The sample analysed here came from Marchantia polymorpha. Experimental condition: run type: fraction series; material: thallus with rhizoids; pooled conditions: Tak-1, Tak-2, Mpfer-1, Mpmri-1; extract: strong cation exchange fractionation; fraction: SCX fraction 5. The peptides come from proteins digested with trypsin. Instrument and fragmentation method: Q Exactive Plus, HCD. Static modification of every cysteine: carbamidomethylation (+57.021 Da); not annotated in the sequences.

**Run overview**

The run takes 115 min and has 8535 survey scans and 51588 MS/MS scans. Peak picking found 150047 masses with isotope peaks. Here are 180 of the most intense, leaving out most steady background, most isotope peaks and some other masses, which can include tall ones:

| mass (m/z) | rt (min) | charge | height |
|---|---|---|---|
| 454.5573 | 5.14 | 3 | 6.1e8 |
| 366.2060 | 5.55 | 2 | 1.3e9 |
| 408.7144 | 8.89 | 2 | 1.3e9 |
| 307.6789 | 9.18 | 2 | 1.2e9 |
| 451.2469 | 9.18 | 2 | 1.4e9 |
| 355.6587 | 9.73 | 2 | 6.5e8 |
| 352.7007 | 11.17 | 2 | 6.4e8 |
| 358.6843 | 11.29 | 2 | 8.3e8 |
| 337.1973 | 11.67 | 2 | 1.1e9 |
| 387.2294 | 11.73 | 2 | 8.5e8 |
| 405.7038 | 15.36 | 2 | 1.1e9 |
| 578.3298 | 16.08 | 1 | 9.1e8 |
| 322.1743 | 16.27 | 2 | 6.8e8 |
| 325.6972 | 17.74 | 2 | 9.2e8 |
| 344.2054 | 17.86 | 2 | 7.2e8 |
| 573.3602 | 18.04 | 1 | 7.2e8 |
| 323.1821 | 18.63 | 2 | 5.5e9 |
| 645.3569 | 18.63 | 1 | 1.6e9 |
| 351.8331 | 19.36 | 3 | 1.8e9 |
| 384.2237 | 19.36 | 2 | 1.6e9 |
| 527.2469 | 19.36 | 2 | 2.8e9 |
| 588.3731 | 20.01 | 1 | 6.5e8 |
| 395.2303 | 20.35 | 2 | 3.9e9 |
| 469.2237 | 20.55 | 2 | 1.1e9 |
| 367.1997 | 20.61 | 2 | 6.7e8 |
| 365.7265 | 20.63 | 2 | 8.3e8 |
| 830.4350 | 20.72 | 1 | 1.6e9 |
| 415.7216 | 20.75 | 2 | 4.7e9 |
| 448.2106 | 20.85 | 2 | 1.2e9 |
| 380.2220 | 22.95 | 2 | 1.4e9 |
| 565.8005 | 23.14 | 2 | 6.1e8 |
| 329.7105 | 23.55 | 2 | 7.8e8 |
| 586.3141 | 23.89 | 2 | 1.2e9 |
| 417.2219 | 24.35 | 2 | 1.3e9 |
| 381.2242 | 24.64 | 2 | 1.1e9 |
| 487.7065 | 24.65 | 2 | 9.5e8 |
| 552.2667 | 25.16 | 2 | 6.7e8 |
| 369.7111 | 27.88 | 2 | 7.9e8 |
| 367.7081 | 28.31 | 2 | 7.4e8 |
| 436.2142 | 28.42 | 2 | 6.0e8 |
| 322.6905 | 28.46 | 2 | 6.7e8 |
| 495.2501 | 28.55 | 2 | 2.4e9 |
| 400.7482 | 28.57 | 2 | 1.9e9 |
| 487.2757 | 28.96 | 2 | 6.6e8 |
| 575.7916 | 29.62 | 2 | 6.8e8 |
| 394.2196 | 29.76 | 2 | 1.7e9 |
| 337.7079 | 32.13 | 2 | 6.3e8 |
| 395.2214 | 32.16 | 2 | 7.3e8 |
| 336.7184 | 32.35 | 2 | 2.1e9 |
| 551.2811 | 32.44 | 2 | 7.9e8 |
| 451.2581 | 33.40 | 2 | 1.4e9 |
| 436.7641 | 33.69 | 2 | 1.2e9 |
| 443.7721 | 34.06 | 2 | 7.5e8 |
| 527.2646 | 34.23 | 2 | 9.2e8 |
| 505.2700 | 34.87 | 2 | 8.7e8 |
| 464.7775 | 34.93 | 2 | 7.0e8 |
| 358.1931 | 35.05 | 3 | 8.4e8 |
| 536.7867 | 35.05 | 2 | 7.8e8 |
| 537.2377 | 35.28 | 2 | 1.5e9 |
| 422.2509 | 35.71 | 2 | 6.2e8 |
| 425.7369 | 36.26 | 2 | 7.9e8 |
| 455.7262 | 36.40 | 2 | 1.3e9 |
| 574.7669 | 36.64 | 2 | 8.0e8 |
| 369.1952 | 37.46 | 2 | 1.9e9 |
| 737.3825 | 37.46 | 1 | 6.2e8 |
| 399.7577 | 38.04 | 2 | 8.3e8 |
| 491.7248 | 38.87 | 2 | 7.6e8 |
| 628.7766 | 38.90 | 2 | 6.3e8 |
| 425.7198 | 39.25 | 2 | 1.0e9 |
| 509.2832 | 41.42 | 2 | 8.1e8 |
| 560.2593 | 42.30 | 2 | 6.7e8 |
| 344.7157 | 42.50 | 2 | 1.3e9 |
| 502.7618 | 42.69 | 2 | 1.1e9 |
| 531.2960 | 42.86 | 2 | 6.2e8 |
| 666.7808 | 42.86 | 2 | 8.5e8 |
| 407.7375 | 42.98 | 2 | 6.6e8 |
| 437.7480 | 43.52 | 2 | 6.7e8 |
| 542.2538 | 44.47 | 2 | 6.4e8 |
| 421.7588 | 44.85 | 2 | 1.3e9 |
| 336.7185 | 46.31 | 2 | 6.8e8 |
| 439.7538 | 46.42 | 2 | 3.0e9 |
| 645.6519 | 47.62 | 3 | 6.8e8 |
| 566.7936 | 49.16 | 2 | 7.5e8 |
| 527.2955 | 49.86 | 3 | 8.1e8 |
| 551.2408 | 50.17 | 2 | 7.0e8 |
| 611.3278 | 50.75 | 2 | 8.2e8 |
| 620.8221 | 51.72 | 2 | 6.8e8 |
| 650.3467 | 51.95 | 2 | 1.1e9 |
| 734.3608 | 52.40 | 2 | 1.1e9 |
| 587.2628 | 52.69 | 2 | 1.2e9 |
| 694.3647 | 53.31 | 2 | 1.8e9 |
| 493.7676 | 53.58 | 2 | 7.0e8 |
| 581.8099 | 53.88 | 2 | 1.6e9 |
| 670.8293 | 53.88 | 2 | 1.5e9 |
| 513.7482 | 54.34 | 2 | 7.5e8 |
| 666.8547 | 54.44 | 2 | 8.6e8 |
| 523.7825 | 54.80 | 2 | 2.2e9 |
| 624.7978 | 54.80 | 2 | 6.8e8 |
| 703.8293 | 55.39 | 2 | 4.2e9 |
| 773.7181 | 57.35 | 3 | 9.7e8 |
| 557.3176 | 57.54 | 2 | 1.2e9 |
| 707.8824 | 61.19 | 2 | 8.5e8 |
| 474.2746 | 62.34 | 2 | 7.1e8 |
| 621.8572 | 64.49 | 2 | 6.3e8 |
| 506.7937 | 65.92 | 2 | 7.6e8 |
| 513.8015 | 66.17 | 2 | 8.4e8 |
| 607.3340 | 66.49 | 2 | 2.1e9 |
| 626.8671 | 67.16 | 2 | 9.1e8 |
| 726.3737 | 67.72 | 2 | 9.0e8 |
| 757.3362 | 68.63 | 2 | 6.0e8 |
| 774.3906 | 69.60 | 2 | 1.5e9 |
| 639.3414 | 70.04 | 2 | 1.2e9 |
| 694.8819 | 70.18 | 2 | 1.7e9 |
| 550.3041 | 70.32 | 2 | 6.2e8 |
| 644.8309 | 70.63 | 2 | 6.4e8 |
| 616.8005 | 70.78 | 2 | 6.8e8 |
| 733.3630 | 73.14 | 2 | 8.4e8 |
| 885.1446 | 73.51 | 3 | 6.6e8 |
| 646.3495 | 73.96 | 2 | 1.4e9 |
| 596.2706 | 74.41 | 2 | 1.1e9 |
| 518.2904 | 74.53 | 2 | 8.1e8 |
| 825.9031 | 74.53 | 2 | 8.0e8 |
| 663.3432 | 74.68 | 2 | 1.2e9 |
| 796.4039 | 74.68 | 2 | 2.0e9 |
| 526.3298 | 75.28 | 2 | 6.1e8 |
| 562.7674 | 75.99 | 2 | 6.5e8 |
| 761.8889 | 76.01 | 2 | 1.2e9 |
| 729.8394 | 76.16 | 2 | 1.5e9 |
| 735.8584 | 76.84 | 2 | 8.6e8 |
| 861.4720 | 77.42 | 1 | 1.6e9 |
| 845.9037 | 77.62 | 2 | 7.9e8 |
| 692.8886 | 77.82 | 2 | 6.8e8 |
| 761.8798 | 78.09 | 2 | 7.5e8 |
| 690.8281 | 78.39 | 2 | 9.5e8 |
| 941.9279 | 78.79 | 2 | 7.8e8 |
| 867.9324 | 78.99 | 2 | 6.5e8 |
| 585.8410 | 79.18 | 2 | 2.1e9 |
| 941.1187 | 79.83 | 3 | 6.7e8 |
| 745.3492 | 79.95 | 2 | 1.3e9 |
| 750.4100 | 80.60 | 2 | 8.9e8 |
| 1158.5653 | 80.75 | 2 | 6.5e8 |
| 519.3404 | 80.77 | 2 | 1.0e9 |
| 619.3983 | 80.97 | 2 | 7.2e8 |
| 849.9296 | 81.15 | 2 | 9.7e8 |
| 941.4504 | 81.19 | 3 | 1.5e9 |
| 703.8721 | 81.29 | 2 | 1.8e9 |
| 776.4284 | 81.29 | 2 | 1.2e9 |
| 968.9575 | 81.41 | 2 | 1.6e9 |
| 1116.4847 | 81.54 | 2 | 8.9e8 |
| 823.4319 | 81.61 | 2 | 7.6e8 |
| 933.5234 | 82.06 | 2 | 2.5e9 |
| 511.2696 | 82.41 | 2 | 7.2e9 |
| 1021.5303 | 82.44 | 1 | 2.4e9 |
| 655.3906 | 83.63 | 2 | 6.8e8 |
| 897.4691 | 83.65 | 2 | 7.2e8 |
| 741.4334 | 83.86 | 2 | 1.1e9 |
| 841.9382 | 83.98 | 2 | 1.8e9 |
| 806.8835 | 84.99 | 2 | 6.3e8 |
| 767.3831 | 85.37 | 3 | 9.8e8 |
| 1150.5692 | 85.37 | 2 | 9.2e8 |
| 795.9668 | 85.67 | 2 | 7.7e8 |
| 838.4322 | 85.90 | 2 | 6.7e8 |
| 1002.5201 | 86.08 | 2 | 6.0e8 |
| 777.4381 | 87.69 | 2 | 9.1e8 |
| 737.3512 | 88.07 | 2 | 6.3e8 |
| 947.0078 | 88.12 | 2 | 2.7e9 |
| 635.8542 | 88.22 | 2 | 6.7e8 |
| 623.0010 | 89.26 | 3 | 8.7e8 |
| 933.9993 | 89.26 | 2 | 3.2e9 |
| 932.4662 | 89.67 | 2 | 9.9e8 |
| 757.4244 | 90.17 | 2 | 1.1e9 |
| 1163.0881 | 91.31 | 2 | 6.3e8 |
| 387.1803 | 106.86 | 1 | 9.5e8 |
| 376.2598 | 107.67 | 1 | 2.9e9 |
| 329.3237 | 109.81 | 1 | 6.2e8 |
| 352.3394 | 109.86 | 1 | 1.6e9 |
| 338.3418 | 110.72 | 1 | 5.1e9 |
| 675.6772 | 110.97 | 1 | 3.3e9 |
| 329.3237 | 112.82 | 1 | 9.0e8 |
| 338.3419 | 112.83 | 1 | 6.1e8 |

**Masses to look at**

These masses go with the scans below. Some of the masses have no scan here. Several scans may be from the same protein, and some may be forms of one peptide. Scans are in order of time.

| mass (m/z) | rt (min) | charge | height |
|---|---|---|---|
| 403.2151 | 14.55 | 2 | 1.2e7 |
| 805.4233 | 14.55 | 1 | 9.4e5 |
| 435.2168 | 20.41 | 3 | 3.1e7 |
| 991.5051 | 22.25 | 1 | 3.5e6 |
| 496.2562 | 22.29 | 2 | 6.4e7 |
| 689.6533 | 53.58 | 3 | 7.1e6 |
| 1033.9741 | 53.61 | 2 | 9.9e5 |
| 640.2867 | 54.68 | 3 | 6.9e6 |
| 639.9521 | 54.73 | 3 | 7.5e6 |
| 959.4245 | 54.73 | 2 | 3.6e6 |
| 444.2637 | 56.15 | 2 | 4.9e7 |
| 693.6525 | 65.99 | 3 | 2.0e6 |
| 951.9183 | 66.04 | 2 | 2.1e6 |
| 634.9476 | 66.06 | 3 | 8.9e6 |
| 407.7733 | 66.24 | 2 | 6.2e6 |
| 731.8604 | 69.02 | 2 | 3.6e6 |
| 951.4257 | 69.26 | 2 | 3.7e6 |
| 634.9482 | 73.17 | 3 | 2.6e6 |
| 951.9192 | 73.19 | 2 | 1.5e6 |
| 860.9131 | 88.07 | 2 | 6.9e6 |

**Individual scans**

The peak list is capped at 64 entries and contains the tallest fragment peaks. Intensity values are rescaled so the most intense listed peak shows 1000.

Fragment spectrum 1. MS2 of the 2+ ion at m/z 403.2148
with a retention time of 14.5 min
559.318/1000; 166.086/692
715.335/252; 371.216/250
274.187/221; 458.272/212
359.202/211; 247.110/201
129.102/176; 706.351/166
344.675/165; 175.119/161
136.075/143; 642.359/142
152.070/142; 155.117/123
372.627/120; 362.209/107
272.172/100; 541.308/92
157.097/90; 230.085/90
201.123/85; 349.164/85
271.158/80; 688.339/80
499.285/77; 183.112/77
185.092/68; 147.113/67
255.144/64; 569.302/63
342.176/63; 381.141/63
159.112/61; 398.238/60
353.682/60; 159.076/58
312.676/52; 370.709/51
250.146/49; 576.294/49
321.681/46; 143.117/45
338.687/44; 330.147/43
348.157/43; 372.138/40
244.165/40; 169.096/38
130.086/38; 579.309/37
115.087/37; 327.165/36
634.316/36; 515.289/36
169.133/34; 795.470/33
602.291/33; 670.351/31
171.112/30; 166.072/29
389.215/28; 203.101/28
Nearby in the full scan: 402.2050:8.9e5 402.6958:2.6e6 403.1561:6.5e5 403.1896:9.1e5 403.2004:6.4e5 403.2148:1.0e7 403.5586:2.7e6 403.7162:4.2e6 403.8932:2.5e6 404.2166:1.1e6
Ion assignments: 175.12 (y1), 183.11 (b2-CH4SO), 247.11 (b2), 255.14 (y2-NH3), 271.16 (y5-H2O++), 272.17 (y2), 321.68 (y6-CH4SO++), 330.15 (b3-H2O), 342.18 (y3-NH3), 344.68 (y6-H2O++), 348.16 (b3), 353.68 (y6++), 359.20 (y3), 371.22 (p-CH4SO++), 458.27 (y4), 541.31 (y5-H2O), 559.32 (y5), 642.36 (y6-CH4SO), 688.34 (y6-H2O), 706.35 (y6)
Best hit: VM(+15.99)TVSPR
Estimated probability: 99%
Lower-ranked matches: none in contention
Protein: Starch synthase, chloroplastic/amyloplastic (AXG93_1864s1130, A0A176WRS2)

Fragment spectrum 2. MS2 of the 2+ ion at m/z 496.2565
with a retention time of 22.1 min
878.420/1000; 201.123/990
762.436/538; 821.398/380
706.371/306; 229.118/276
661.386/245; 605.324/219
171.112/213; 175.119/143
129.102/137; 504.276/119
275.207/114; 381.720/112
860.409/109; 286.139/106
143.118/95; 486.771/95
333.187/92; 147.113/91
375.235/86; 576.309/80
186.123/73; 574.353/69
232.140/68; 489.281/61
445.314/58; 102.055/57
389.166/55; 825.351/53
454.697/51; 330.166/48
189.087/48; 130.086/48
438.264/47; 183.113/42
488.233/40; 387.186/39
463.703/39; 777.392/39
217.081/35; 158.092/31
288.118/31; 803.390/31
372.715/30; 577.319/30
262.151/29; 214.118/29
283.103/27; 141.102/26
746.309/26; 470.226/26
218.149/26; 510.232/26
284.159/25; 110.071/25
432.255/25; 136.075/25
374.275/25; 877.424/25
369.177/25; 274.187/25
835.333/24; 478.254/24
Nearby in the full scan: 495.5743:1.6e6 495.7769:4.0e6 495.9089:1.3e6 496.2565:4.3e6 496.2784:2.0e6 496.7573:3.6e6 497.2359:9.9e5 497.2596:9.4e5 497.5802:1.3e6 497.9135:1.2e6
Ion assignments: 102.06 (immonium E), 143.12 (a2), 158.09 (y1-NH3), 171.11 (b2), 175.12 (y1), 183.11 (TV-H2O internal), 189.09 (DT-CO internal), 201.12 (TV internal), 217.08 (DT internal), 274.19 (y2), 286.14 (b3), 369.18 (b4-H2O), 375.24 (y3), 387.19 (b4), 470.23 (b5-H2O), 488.23 (b5), 504.28 (y4), 605.32 (y5), 706.37 (y6), 803.39 (y7-H2O), 821.40 (y7), 860.41 (y8-H2O), 878.42 (y8)
Best hit: IGDTTETVR
Estimated probability: 99%
Lower-ranked matches: none in contention
Protein: Starch synthase, chloroplastic/amyloplastic (AXG93_1864s1130, A0A176WRS2)
Likely also present: DLTSEAVKK/2 at m/z 495.78, with 147.11 (y1), 229.12 (b2), 275.21 (y2), 330.17 (b3), 374.28 (y3), 445.31 (y4), 574.35 (y5), 661.39 (y6), 762.44 (y7)

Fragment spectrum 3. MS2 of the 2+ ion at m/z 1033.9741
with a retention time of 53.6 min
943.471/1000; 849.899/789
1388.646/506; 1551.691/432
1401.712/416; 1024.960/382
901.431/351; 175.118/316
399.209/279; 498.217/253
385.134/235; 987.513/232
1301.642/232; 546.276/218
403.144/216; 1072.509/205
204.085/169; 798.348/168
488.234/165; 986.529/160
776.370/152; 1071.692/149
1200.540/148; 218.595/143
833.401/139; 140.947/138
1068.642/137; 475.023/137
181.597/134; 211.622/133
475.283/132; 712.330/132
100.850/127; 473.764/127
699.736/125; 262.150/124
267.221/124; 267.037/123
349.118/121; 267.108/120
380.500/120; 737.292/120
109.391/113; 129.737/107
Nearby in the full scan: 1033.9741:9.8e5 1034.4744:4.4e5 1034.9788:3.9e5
Ion assignments: 175.12 (y1), 262.15 (y2), 385.13 (b4-H2O), 399.21 (y3), 403.14 (b4), 498.22 (b5-H2O), 546.28 (y4), 943.47 (y8), 1024.96 (p-H2O++), 1072.51 (y9), 1388.65 (y12)
Best hit: ETGDIYSTQEPQTAFHSR
Estimated probability: 99%
Lower-ranked matches: none in contention
Protein: PCI domain-containing protein (AXG93_4170s1120, A0A176VMY3)

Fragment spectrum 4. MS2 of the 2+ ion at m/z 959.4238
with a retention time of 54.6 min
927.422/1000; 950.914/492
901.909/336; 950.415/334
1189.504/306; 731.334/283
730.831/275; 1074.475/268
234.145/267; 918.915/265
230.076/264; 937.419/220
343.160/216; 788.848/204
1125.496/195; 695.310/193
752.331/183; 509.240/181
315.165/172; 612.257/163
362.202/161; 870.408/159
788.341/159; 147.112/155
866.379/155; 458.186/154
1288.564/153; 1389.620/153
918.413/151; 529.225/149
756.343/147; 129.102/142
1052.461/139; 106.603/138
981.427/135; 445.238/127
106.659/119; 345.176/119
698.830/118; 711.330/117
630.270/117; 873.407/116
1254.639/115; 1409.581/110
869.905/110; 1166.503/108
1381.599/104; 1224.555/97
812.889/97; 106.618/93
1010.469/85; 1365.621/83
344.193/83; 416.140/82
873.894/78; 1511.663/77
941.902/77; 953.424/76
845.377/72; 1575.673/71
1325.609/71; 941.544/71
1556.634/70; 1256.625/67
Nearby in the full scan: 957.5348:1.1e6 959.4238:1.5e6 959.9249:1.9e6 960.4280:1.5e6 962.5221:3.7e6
Ion assignments: 129.10 (y1-H2O), 147.11 (y1), 230.08 (b3), 234.15 (y2), 315.17 (a4), 343.16 (b4), 344.19 (y3-H2O), 345.18 (y3-NH3), 362.20 (y3), 445.24 (y4-CH4SO), 458.19 (b5), 509.24 (y4), 529.23 (b6), 612.26 (b13++), 630.27 (b7), 695.31 (y5), 698.83 (y13-CH4SO++), 711.33 (b8-H2O), 730.83 (y13++), 731.33 (y13++ 13C), 752.33 (y6), 756.34 (y14-CH4SO++), 788.34 (y14++), 788.85 (y14++ 13C), 866.38 (y7), 869.91 (y17-CH4SO++), 870.41 (y17-CH4SO++ 13C), 873.41 (y16++), 901.91 (y17++), 927.42 (p-CH4SO++), 937.42 (y8), 950.42 (p-H2O++), 950.91 (p-NH3++), 953.42 (a10), 981.43 (b10), 1010.47 (y9-CH4SO), 1052.46 (b11), 1074.48 (y9), 1125.50 (y10-CH4SO), 1166.50 (b12), 1189.50 (y10), 1288.56 (y11), 1325.61 (y12-CH4SO), 1381.60 (a14), 1389.62 (y12), 1409.58 (b14), 1556.63 (b15), 1575.67 (y14)
Best hit: DGGIDATVDHANGWM(+15.99)QSK
Estimated probability: 99%
Lower-ranked matches: none in contention
Protein: PCI domain-containing protein (AXG93_4170s1120, A0A176VMY3)

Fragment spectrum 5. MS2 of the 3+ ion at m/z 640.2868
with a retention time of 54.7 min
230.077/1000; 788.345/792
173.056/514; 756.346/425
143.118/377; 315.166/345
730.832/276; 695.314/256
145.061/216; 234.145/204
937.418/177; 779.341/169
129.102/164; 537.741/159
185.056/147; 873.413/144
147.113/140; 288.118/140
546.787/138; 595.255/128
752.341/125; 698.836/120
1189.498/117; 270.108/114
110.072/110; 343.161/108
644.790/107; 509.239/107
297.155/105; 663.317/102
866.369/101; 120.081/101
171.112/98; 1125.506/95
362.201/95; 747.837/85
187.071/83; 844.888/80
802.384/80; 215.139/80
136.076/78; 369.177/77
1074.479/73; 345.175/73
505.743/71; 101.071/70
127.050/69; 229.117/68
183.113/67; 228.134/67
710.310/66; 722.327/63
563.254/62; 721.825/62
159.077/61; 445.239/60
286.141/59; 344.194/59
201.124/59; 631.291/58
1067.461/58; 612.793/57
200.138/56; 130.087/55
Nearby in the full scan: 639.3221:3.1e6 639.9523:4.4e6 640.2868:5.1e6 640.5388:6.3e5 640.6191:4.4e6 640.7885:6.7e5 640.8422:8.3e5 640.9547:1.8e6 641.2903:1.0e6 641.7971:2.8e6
Ion assignments: 101.07 (immonium Q), 110.07 (immonium H), 129.10 (y1-H2O), 130.09 (y1-NH3), 143.12 (GI-CO internal), 145.06 (a2), 147.11 (y1), 159.08 (DA-CO internal), 171.11 (GI internal), 173.06 (b2), 183.11 (TV-H2O internal), 187.07 (DA internal), 201.12 (TV internal), 228.13 (GGI internal), 229.12 (ID internal), 230.08 (b3), 234.15 (y2), 270.11 (DAT-H2O internal), 286.14 (GID internal), 288.12 (DAT internal), 315.17 (a4), 343.16 (b4), 344.19 (y3-H2O), 345.18 (y3-NH3), 362.20 (y3), 445.24 (y4-CH4SO), 505.74 (y9-CH4SO++), 509.24 (y4), 537.74 (y9++), 563.25 (y10-CH4SO++), 595.26 (y10++), 612.79 (y11-CH4SO++), 644.79 (y11++), 695.31 (y5), 698.84 (y13-CH4SO++), 721.83 (y13-H2O++), 722.33 (y13-H2O++ 13C), 730.83 (y13++), 752.34 (y6), 756.35 (y14-CH4SO++), 779.34 (y14-H2O++), 788.35 (y14++), 802.38 (y7-CH4SO), 844.89 (y15++), 937.42 (y8), 1074.48 (y9), 1125.51 (y10-CH4SO), 1189.50 (y10)
Best hit: DGGIDATVDHANGWM(+15.99)QSK isolated at M+1
Estimated probability: 95%
Lower-ranked matches: none in contention
Protein: PCI domain-containing protein (AXG93_4170s1120, A0A176VMY3)

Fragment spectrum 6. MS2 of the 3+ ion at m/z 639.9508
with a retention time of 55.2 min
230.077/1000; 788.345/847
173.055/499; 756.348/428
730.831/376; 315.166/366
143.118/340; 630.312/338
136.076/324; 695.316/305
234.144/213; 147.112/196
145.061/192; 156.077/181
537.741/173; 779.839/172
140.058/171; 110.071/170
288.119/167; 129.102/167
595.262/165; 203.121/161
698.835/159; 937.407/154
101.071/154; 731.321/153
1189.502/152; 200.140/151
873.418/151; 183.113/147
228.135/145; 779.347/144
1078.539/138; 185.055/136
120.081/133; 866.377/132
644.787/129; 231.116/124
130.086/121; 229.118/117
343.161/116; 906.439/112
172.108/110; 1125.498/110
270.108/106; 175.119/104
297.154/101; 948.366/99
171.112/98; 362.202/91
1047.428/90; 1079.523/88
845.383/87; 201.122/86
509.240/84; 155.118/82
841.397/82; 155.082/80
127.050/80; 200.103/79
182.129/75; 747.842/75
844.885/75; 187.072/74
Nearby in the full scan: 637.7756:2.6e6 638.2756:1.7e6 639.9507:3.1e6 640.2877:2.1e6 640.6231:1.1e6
The same neutral mass as scan 4, at another charge. Recurring here: scan 4's y3, y4, y5, y7, y8, y10, y13++ and y14++.
Ion assignments: 101.07 (immonium Q), 110.07 (immonium H), 129.10 (y1-H2O), 130.09 (y1-NH3), 143.12 (GI-CO internal), 145.06 (a2), 147.11 (y1), 171.11 (GI internal), 173.06 (b2), 183.11 (TV-H2O internal), 187.07 (DA internal), 201.12 (TV internal), 228.14 (GGI internal), 229.12 (ID internal), 230.08 (b3), 234.14 (y2), 270.11 (DAT-H2O internal), 288.12 (DAT internal), 315.17 (a4), 343.16 (b4), 362.20 (y3), 509.24 (y4), 537.74 (y9++), 595.26 (y10++), 644.79 (y11++), 695.32 (y5), 698.84 (y13-CH4SO++), 730.83 (y13++), 756.35 (y14-CH4SO++), 779.35 (y14-H2O++), 779.84 (y14-NH3++), 788.35 (y14++), 844.89 (y15++), 845.38 (y15++ 13C), 866.38 (y7), 873.42 (y8-CH4SO), 937.41 (y8), 1125.50 (y10-CH4SO), 1189.50 (y10)
Best hit: DGGIDATVDHANGWM(+15.99)QSK
Estimated probability: 99%
Lower-ranked matches: none in contention
Protein: PCI domain-containing protein (AXG93_4170s1120, A0A176VMY3)

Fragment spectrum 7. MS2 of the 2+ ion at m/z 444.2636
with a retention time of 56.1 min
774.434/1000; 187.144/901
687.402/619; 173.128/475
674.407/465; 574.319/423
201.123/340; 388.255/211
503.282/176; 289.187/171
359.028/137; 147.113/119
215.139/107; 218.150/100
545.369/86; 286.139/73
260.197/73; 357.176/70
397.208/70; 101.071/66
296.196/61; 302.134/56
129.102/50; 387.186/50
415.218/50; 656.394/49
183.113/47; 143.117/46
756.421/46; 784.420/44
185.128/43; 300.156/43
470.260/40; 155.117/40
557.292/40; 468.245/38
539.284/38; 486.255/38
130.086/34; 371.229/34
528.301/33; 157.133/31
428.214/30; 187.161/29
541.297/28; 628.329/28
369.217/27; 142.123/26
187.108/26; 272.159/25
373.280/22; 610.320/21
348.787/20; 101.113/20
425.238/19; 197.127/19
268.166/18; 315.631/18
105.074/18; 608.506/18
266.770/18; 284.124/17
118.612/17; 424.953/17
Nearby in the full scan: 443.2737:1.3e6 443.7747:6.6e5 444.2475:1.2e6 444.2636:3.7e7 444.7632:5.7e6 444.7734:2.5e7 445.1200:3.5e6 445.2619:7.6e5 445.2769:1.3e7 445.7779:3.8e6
Ion assignments: 129.10 (y1-H2O), 130.09 (y1-NH3), 147.11 (y1), 157.13 (LA-CO internal), 173.13 (a2), 183.11 (b2-H2O), 185.13 (LA internal), 201.12 (b2), 218.15 (y2), 272.16 (y3-NH3), 286.14 (ADV internal), 289.19 (y3), 296.20 (b3-H2O), 300.16 (LAD internal), 357.18 (ADVA internal), 371.23 (y4-NH3), 387.19 (SLAD internal), 388.26 (y4), 486.26 (y5-NH3), 503.28 (y5), 557.29 (y6-NH3), 574.32 (y6), 687.40 (y7), 756.42 (y8-H2O), 774.43 (y8)
Best hit: ISLADVAAK
Estimated probability: 99%
Lower-ranked matches: none in contention
Protein: PCI domain-containing protein (AXG93_4170s1120, A0A176VMY3)
Likely also present: TIEATLLK/2 at m/z 444.77, with 215.14 (b2), 260.20 (y2), 373.28 (y3), 415.22 (b4), 545.37 (y5), 674.41 (y6)

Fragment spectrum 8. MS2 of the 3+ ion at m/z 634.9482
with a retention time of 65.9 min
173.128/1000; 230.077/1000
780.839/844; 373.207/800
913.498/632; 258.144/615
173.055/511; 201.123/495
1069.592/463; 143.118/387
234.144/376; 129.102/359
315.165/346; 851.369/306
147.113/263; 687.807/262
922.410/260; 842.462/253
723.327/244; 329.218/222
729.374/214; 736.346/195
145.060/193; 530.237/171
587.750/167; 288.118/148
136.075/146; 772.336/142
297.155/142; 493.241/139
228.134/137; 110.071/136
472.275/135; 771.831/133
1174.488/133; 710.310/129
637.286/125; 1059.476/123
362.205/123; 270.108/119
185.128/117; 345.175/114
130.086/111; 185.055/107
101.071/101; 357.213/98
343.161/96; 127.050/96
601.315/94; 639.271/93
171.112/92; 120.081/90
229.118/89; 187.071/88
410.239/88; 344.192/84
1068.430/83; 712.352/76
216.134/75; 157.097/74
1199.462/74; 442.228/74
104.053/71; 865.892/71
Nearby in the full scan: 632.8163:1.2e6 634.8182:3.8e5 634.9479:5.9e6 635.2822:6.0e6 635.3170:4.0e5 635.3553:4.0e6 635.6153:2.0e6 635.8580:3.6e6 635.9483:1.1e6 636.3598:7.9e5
Against scan 6, this peptide measures about 15.01 Da lighter. The peaks in common include scan 6's b2, b3, b4, y1, y2 and y3. Moved by the same mass, divided by the ion's charge: scan 6's y7 to 851.37, y8 to 922.41, y9++ to 530.24, y10 to 1174.49, y10++ to 587.75.
Ion assignments: 101.07 (immonium Q), 104.05 (immonium M), 110.07 (immonium H), 129.10 (y1-H2O), 130.09 (y1-NH3), 143.12 (GI-CO internal), 145.06 (a2), 147.11 (y1), 171.11 (GI internal), 173.06 (b2), 173.13 (TV-CO internal), 187.07 (DA internal), 201.12 (TV internal), 216.13 (y2-H2O), 228.13 (GGI internal), 229.12 (ID internal), 230.08 (b3), 234.14 (y2), 270.11 (DAT-H2O internal), 288.12 (DAT internal), 315.17 (a4), 343.16 (b4), 344.19 (y3-H2O), 345.18 (y3-NH3), 362.21 (y3), 493.24 (y4), 530.24 (y9++), 587.75 (y10++), 637.29 (y11++), 687.81 (y12++), 723.33 (y13++), 736.35 (y6), 771.83 (y14-H2O++), 772.34 (y14-H2O++ 13C), 780.84 (y14++), 851.37 (y7), 865.89 (y16++), 922.41 (y8), 1174.49 (y10)
Best hit: DGGIDATVDHAN(+0.98)GWMQSK
Estimated probability: 99%
Lower-ranked matches: none in contention
Protein: PCI domain-containing protein (AXG93_4170s1120, A0A176VMY3)

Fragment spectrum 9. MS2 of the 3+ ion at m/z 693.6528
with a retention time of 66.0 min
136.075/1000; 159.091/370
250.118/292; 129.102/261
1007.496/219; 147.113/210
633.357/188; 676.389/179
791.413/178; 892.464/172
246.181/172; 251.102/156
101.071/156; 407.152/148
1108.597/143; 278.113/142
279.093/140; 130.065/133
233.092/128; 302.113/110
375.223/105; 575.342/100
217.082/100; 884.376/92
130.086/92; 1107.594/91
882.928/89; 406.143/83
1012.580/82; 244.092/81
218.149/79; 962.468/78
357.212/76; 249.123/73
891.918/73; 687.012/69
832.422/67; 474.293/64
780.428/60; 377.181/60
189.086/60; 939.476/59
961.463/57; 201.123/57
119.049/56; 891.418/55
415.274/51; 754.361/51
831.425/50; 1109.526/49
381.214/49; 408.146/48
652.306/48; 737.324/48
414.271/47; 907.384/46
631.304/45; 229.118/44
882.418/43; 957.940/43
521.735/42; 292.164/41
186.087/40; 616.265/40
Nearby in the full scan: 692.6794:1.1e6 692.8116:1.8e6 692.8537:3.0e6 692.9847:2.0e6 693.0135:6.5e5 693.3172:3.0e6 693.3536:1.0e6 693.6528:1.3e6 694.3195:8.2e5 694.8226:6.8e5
Ion assignments: 101.07 (immonium Q), 129.10 (y1-H2O), 130.09 (y1-NH3), 136.08 (immonium Y), 147.11 (y1), 159.09 (immonium W), 189.09 (DT-CO internal), 201.12 (TV internal), 217.08 (DT internal), 229.12 (VE internal), 244.09 (DQ internal), 246.18 (y2), 251.10 (a2), 279.09 (b2), 292.16 (YK internal), 302.11 (WD internal), 357.21 (y3-H2O), 375.22 (y3), 407.15 (b3), 474.29 (y4), 575.34 (y5), 676.39 (y6), 754.36 (y13++), 791.41 (y7), 884.38 (b7), 891.42 (y15-NH3++), 891.92 (y15-NH3++ 13C), 892.46 (y8), 907.38 (b15-H2O++), 1007.50 (y9)
Best hit: YDQYKDAWDTDTTVEVK isolated at M+2
Estimated probability: 99%
Lower-ranked matches: none in contention
Protein: Starch synthase, chloroplastic/amyloplastic (AXG93_1864s1130, A0A176WRS2)

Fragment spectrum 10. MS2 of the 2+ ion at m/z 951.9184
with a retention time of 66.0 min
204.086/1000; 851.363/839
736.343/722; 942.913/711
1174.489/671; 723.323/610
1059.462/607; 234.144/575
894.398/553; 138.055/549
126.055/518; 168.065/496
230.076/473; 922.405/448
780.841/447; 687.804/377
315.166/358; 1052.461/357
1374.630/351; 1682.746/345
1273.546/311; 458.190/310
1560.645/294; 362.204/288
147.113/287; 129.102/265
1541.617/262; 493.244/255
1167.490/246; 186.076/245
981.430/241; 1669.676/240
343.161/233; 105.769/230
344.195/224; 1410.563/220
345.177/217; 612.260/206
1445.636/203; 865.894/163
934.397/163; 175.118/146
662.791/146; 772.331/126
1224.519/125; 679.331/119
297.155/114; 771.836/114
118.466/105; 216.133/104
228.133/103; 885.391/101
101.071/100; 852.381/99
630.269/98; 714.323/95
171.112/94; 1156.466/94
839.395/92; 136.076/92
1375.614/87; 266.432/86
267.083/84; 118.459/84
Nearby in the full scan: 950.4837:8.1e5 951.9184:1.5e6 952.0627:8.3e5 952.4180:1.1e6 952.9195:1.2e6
Same neutral mass as scan 8, at another charge and at about the same time. The peaks in common include scan 8's y6, y7, y8, y10, y12++, y13++, y14++ and y16++.
Ion assignments: 101.07 (immonium Q), 129.10 (y1-H2O), 147.11 (y1), 171.11 (GI internal), 216.13 (y2-H2O), 228.13 (GGI internal), 230.08 (b3), 234.14 (y2), 315.17 (a4), 343.16 (b4), 344.20 (y3-H2O), 345.18 (y3-NH3), 362.20 (y3), 458.19 (b5), 493.24 (y4), 612.26 (b7-H2O), 630.27 (b7), 679.33 (y5), 687.80 (y12++), 714.32 (y13-H2O++), 723.32 (y13++), 736.34 (y6), 771.84 (y14-H2O++), 772.33 (y14-NH3++), 780.84 (y14++), 851.36 (y7), 865.89 (y16++), 885.39 (y17-H2O++), 894.40 (y17++), 922.41 (y8), 942.91 (p-H2O++), 981.43 (b10), 1052.46 (b11), 1059.46 (y9), 1156.47 (y10-H2O), 1167.49 (b12), 1174.49 (y10), 1224.52 (b13), 1273.55 (y11), 1374.63 (y12), 1445.64 (y13), 1541.62 (b15), 1560.65 (y14), 1669.68 (b16)
Best hit: DGGIDATVDHAN(+0.98)GWMQSK
Estimated probability: 99%
Lower-ranked matches: none in contention
Protein: PCI domain-containing protein (AXG93_4170s1120, A0A176VMY3)

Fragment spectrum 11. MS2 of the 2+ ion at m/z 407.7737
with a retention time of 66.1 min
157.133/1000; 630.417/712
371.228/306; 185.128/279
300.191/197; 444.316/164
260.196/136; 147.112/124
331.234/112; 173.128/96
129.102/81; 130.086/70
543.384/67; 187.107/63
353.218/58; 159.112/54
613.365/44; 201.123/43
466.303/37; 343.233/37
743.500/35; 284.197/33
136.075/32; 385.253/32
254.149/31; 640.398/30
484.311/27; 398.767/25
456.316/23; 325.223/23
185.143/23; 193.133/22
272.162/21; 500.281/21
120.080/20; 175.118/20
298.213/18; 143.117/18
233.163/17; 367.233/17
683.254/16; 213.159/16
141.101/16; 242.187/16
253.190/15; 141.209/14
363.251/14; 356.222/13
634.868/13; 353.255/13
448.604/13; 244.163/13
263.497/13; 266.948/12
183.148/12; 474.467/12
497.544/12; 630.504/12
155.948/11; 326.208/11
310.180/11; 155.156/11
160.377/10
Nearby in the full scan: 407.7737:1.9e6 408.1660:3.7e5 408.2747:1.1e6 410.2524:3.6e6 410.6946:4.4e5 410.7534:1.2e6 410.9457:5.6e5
Ion assignments: 129.10 (y1-H2O), 130.09 (y1-NH3), 147.11 (y1), 157.13 (a2), 159.11 (SV-CO internal), 173.13 (LS-CO internal), 185.13 (b2), 187.11 (SV internal), 201.12 (LS internal), 213.16 (VL internal), 242.19 (y2-H2O), 244.16 (a3), 254.15 (b3-H2O), 260.20 (y2), 272.16 (b3), 284.20 (VLA internal), 298.21 (LAI internal), 300.19 (LSV internal), 331.23 (y3), 343.23 (a4), 353.22 (b4-H2O), 363.25 (y7-H2O++), 371.23 (b4), 398.77 (p-H2O++), 444.32 (y4), 456.32 (a5), 466.30 (b5-H2O), 484.31 (b5), 543.38 (y5), 630.42 (y6), 743.50 (y7)
Best hit: ALSVLAIK
Estimated probability: 99%
Lower-ranked matches: none in contention
Protein: PCI domain-containing protein (AXG93_4170s1120, A0A176VMY3)

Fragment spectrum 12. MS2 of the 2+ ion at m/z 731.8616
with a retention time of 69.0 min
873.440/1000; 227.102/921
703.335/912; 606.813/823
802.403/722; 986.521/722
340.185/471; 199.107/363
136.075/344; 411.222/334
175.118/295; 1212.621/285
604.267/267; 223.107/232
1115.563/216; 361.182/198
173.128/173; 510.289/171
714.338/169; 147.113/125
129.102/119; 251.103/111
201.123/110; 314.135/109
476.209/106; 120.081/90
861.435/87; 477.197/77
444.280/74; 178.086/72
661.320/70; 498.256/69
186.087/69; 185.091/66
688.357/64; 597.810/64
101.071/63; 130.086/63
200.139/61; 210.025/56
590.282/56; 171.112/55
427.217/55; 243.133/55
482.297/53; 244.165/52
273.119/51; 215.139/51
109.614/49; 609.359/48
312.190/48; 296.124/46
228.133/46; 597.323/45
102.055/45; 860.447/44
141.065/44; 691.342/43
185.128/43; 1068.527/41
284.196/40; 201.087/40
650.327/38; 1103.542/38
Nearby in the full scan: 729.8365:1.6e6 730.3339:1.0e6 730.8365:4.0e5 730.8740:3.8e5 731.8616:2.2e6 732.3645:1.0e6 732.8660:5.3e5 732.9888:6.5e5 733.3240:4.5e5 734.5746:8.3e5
Ion assignments: 101.07 (immonium Q), 102.06 (immonium E), 136.08 (immonium Y), 171.11 (AV internal), 175.12 (y1), 185.09 (SP internal), 185.13 (LA internal), 199.11 (PE-CO internal), 200.14 (VQ-CO internal), 215.14 (EL-CO internal), 223.11 (a2), 227.10 (PE internal), 228.13 (VQ internal), 243.13 (EL internal), 251.10 (b2), 273.12 (y2-NH3), 284.20 (LAV internal), 296.12 (SPE-H2O internal), 314.14 (SPE internal), 340.19 (PEL internal), 361.18 (y3), 411.22 (PELA internal), 427.22 (SPEL internal), 476.21 (y4), 477.20 (b4), 510.29 (PELAV internal), 590.28 (b5), 597.81 (y11-H2O++), 604.27 (y5), 606.81 (y11++), 609.36 (PELAVV internal), 650.33 (y12++), 661.32 (b6), 703.34 (y6), 802.40 (y7), 873.44 (y8), 986.52 (y9), 1115.56 (y10), 1212.62 (y11)
Best hit: YSPELAVVQDADR
Estimated probability: 99%
Lower-ranked matches: none in contention
Protein: HD/PDEase domain-containing protein (Mp_3g05870, A0AAF6AXU7)

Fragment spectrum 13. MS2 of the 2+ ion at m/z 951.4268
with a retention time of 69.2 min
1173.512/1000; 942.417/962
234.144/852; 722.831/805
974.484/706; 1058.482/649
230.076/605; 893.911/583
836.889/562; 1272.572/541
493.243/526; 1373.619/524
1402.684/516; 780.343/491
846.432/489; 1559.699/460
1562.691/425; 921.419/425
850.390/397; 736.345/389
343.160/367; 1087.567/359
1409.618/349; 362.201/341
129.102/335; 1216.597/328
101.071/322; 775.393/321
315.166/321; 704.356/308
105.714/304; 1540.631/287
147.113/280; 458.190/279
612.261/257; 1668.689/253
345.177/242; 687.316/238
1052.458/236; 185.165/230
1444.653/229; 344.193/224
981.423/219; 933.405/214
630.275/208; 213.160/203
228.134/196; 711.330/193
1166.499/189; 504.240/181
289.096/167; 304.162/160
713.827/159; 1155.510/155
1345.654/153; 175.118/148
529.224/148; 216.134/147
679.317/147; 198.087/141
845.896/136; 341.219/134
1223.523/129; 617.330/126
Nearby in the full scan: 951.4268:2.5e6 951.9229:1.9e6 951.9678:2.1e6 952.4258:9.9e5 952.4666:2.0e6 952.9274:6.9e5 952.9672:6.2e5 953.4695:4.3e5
Compared with scan 10, the neutral mass is about 0.98 Da lighter. The peaks in common include that scan's b10, b11, y1, y2, y3, y4, y5 and y6. Shifted by that mass: scan 10's b12 to 1166.50, b13 to 1223.52, b15 to 1540.63, b16 to 1668.69, y7 to 850.39.
Ion assignments: 101.07 (immonium Q), 129.10 (y1-H2O), 147.11 (y1), 216.13 (y2-H2O), 228.13 (GGI internal), 230.08 (b3), 234.14 (y2), 315.17 (a4), 343.16 (b4), 344.19 (y3-H2O), 345.18 (y3-NH3), 362.20 (y3), 458.19 (b5), 493.24 (y4), 529.22 (b6), 612.26 (b13++), 630.28 (b7), 679.32 (y5), 687.32 (y12++), 711.33 (b8-H2O), 713.83 (y13-H2O++), 722.83 (y13++), 736.35 (y6), 780.34 (y14++), 836.89 (y15++), 850.39 (y7), 893.91 (y17++), 921.42 (y8), 942.42 (p-H2O++), 981.42 (b10), 1052.46 (b11), 1058.48 (y9), 1155.51 (y10-H2O), 1166.50 (b12), 1173.51 (y10), 1223.52 (b13), 1272.57 (y11), 1373.62 (y12), 1409.62 (b14), 1444.65 (y13), 1540.63 (b15), 1559.70 (y14), 1668.69 (b16)
Best hit: DGGIDATVDHANGWMQSK
Estimated probability: 99%
Lower-ranked matches: none in contention
Protein: PCI domain-containing protein (AXG93_4170s1120, A0A176VMY3)

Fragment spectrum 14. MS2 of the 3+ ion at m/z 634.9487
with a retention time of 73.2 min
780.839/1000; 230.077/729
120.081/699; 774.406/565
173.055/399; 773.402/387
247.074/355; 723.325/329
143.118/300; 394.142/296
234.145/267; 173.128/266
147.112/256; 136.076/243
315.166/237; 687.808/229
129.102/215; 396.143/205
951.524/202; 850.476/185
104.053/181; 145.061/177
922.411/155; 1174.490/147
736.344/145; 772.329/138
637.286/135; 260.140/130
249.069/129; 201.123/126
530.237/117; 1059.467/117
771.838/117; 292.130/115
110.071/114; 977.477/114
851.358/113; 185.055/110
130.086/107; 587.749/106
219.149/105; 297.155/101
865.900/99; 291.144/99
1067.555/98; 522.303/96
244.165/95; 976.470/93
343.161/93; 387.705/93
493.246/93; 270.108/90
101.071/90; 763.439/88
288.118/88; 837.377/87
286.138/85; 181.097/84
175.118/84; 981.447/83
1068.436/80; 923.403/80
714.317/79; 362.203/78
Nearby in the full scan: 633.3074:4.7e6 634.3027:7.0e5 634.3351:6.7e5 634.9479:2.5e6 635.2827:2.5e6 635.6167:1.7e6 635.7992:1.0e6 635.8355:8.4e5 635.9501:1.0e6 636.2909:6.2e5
The same precursor as scan 8, but 7 min later. The peaks in common include scan 8's y9++, y10, y10++, y11++, y12++, y13++, y14++ and y16++.
Ion assignments: 101.07 (immonium Q), 104.05 (immonium M), 110.07 (immonium H), 129.10 (y1-H2O), 130.09 (y1-NH3), 145.06 (a2), 147.11 (y1), 173.06 (b2), 173.13 (TV-CO internal), 201.12 (TV internal), 230.08 (b3), 234.15 (y2), 270.11 (DAT-H2O internal), 286.14 (GID internal), 288.12 (DAT internal), 315.17 (a4), 343.16 (b4), 362.20 (y3), 493.25 (y4), 530.24 (y9++), 587.75 (y10++), 637.29 (y11++), 687.81 (y12++), 714.32 (y13-H2O++), 723.33 (y13++), 736.34 (y6), 771.84 (y14-H2O++), 772.33 (y14-NH3++), 780.84 (y14++), 837.38 (y15++), 865.90 (y16++), 922.41 (y8), 1059.47 (y9), 1174.49 (y10)
Best hit: DGGIDATVDHAN(+0.98)GWMQSK
Estimated probability: 99%
Lower-ranked matches: none in contention
Protein: PCI domain-containing protein (AXG93_4170s1120, A0A176VMY3)

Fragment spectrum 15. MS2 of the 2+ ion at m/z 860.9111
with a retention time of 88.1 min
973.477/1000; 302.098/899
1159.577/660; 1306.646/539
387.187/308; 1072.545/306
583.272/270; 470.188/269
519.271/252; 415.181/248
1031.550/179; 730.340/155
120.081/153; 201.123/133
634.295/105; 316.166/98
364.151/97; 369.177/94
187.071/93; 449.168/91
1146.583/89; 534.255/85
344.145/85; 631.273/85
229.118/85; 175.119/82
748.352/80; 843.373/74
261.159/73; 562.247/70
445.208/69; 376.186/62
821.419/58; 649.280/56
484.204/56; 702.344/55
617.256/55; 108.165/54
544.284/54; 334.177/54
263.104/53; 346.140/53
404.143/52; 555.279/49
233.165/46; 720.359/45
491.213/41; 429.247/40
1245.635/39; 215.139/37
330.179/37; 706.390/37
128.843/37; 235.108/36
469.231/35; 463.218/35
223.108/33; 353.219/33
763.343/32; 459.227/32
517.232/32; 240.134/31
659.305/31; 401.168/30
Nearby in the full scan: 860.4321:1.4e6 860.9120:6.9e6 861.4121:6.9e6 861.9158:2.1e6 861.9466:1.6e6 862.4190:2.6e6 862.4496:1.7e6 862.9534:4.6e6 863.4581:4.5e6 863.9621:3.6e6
Ion assignments: 120.08 (immonium F), 175.12 (y1), 187.07 (b2), 201.12 (DI-CO internal), 229.12 (DI internal), 233.17 (IF-CO internal), 235.11 (FS internal), 261.16 (IF internal), 302.10 (b3), 316.17 (FSV-H2O internal), 334.18 (FSV internal), 344.15 (DDI internal), 376.19 (DIF internal), 387.19 (a4), 415.18 (b4), 463.22 (DIFS internal), 491.21 (DDIF internal), 519.27 (y4), 534.26 (a5), 562.25 (b5), 631.27 (b6-H2O), 634.30 (y5), 649.28 (b6), 720.36 (a7), 730.34 (b7-H2O), 748.35 (b7), 763.34 (y6), 843.37 (y7-NH3), 973.48 (y8), 1072.55 (y9), 1159.58 (y10), 1306.65 (y11)
Best hit: ADDIFSVIPEDCLAR
Estimated probability: 99%
Lower-ranked matches: none in contention
Protein: Glycosyltransferase (Mp_4g17000, A0AAF6BAQ0)

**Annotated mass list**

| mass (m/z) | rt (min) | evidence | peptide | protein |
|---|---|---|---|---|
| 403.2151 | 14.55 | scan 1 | VM(+15.99)TVSPR | Starch synthase, chloroplastic/amyloplastic (A0A176WRS2) |
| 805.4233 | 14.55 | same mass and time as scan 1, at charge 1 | VM(+15.99)TVSPR | Starch synthase, chloroplastic/amyloplastic (A0A176WRS2) |
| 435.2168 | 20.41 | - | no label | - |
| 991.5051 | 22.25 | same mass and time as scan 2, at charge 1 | IGDTTETVR | Starch synthase, chloroplastic/amyloplastic (A0A176WRS2) |
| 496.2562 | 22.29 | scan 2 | IGDTTETVR | Starch synthase, chloroplastic/amyloplastic (A0A176WRS2) |
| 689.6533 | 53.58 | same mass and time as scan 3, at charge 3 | ETGDIYSTQEPQTAFHSR | PCI domain-containing protein (A0A176VMY3) |
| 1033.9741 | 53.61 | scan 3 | ETGDIYSTQEPQTAFHSR | PCI domain-containing protein (A0A176VMY3) |
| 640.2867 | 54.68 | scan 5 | DGGIDATVDHANGWM(+15.99)QSK isolated at M+1 | PCI domain-containing protein (A0A176VMY3) |
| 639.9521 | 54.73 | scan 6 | DGGIDATVDHANGWM(+15.99)QSK | PCI domain-containing protein (A0A176VMY3) |
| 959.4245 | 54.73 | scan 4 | DGGIDATVDHANGWM(+15.99)QSK | PCI domain-containing protein (A0A176VMY3) |
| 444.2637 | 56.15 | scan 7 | ISLADVAAK | PCI domain-containing protein (A0A176VMY3) |
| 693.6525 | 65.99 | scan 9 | YDQYKDAWDTDTTVEVK isolated at M+2 | Starch synthase, chloroplastic/amyloplastic (A0A176WRS2) |
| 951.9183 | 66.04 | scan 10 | DGGIDATVDHAN(+0.98)GWMQSK | PCI domain-containing protein (A0A176VMY3) |
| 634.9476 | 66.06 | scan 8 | DGGIDATVDHAN(+0.98)GWMQSK | PCI domain-containing protein (A0A176VMY3) |
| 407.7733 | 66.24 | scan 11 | ALSVLAIK | PCI domain-containing protein (A0A176VMY3) |
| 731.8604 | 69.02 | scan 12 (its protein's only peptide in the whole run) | YSPELAVVQDADR | HD/PDEase domain-containing protein (A0AAF6AXU7) (rests on one peptide) |
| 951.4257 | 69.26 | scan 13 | DGGIDATVDHANGWMQSK | PCI domain-containing protein (A0A176VMY3) |
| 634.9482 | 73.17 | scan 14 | DGGIDATVDHAN(+0.98)GWMQSK | PCI domain-containing protein (A0A176VMY3) |
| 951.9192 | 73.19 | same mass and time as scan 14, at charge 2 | DGGIDATVDHAN(+0.98)GWMQSK | PCI domain-containing protein (A0A176VMY3) |
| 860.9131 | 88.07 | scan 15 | ADDIFSVIPEDCLAR | Glycosyltransferase (A0AAF6BAQ0) |

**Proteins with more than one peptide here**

- Scans 1, 2 and 9: 3 peptides of Starch synthase, chloroplastic/amyloplastic (AXG93_1864s1130, A0A176WRS2). These scans cover residues 126-158 of its 617 residues.
- Scans 3, 4, 5, 6, 7, 8, 10, 11, 13 and 14: 4 peptides of PCI domain-containing protein (AXG93_4170s1120, A0A176VMY3). These scans cover residues 560-567, 790-798 and 820-855 of its 909 residues.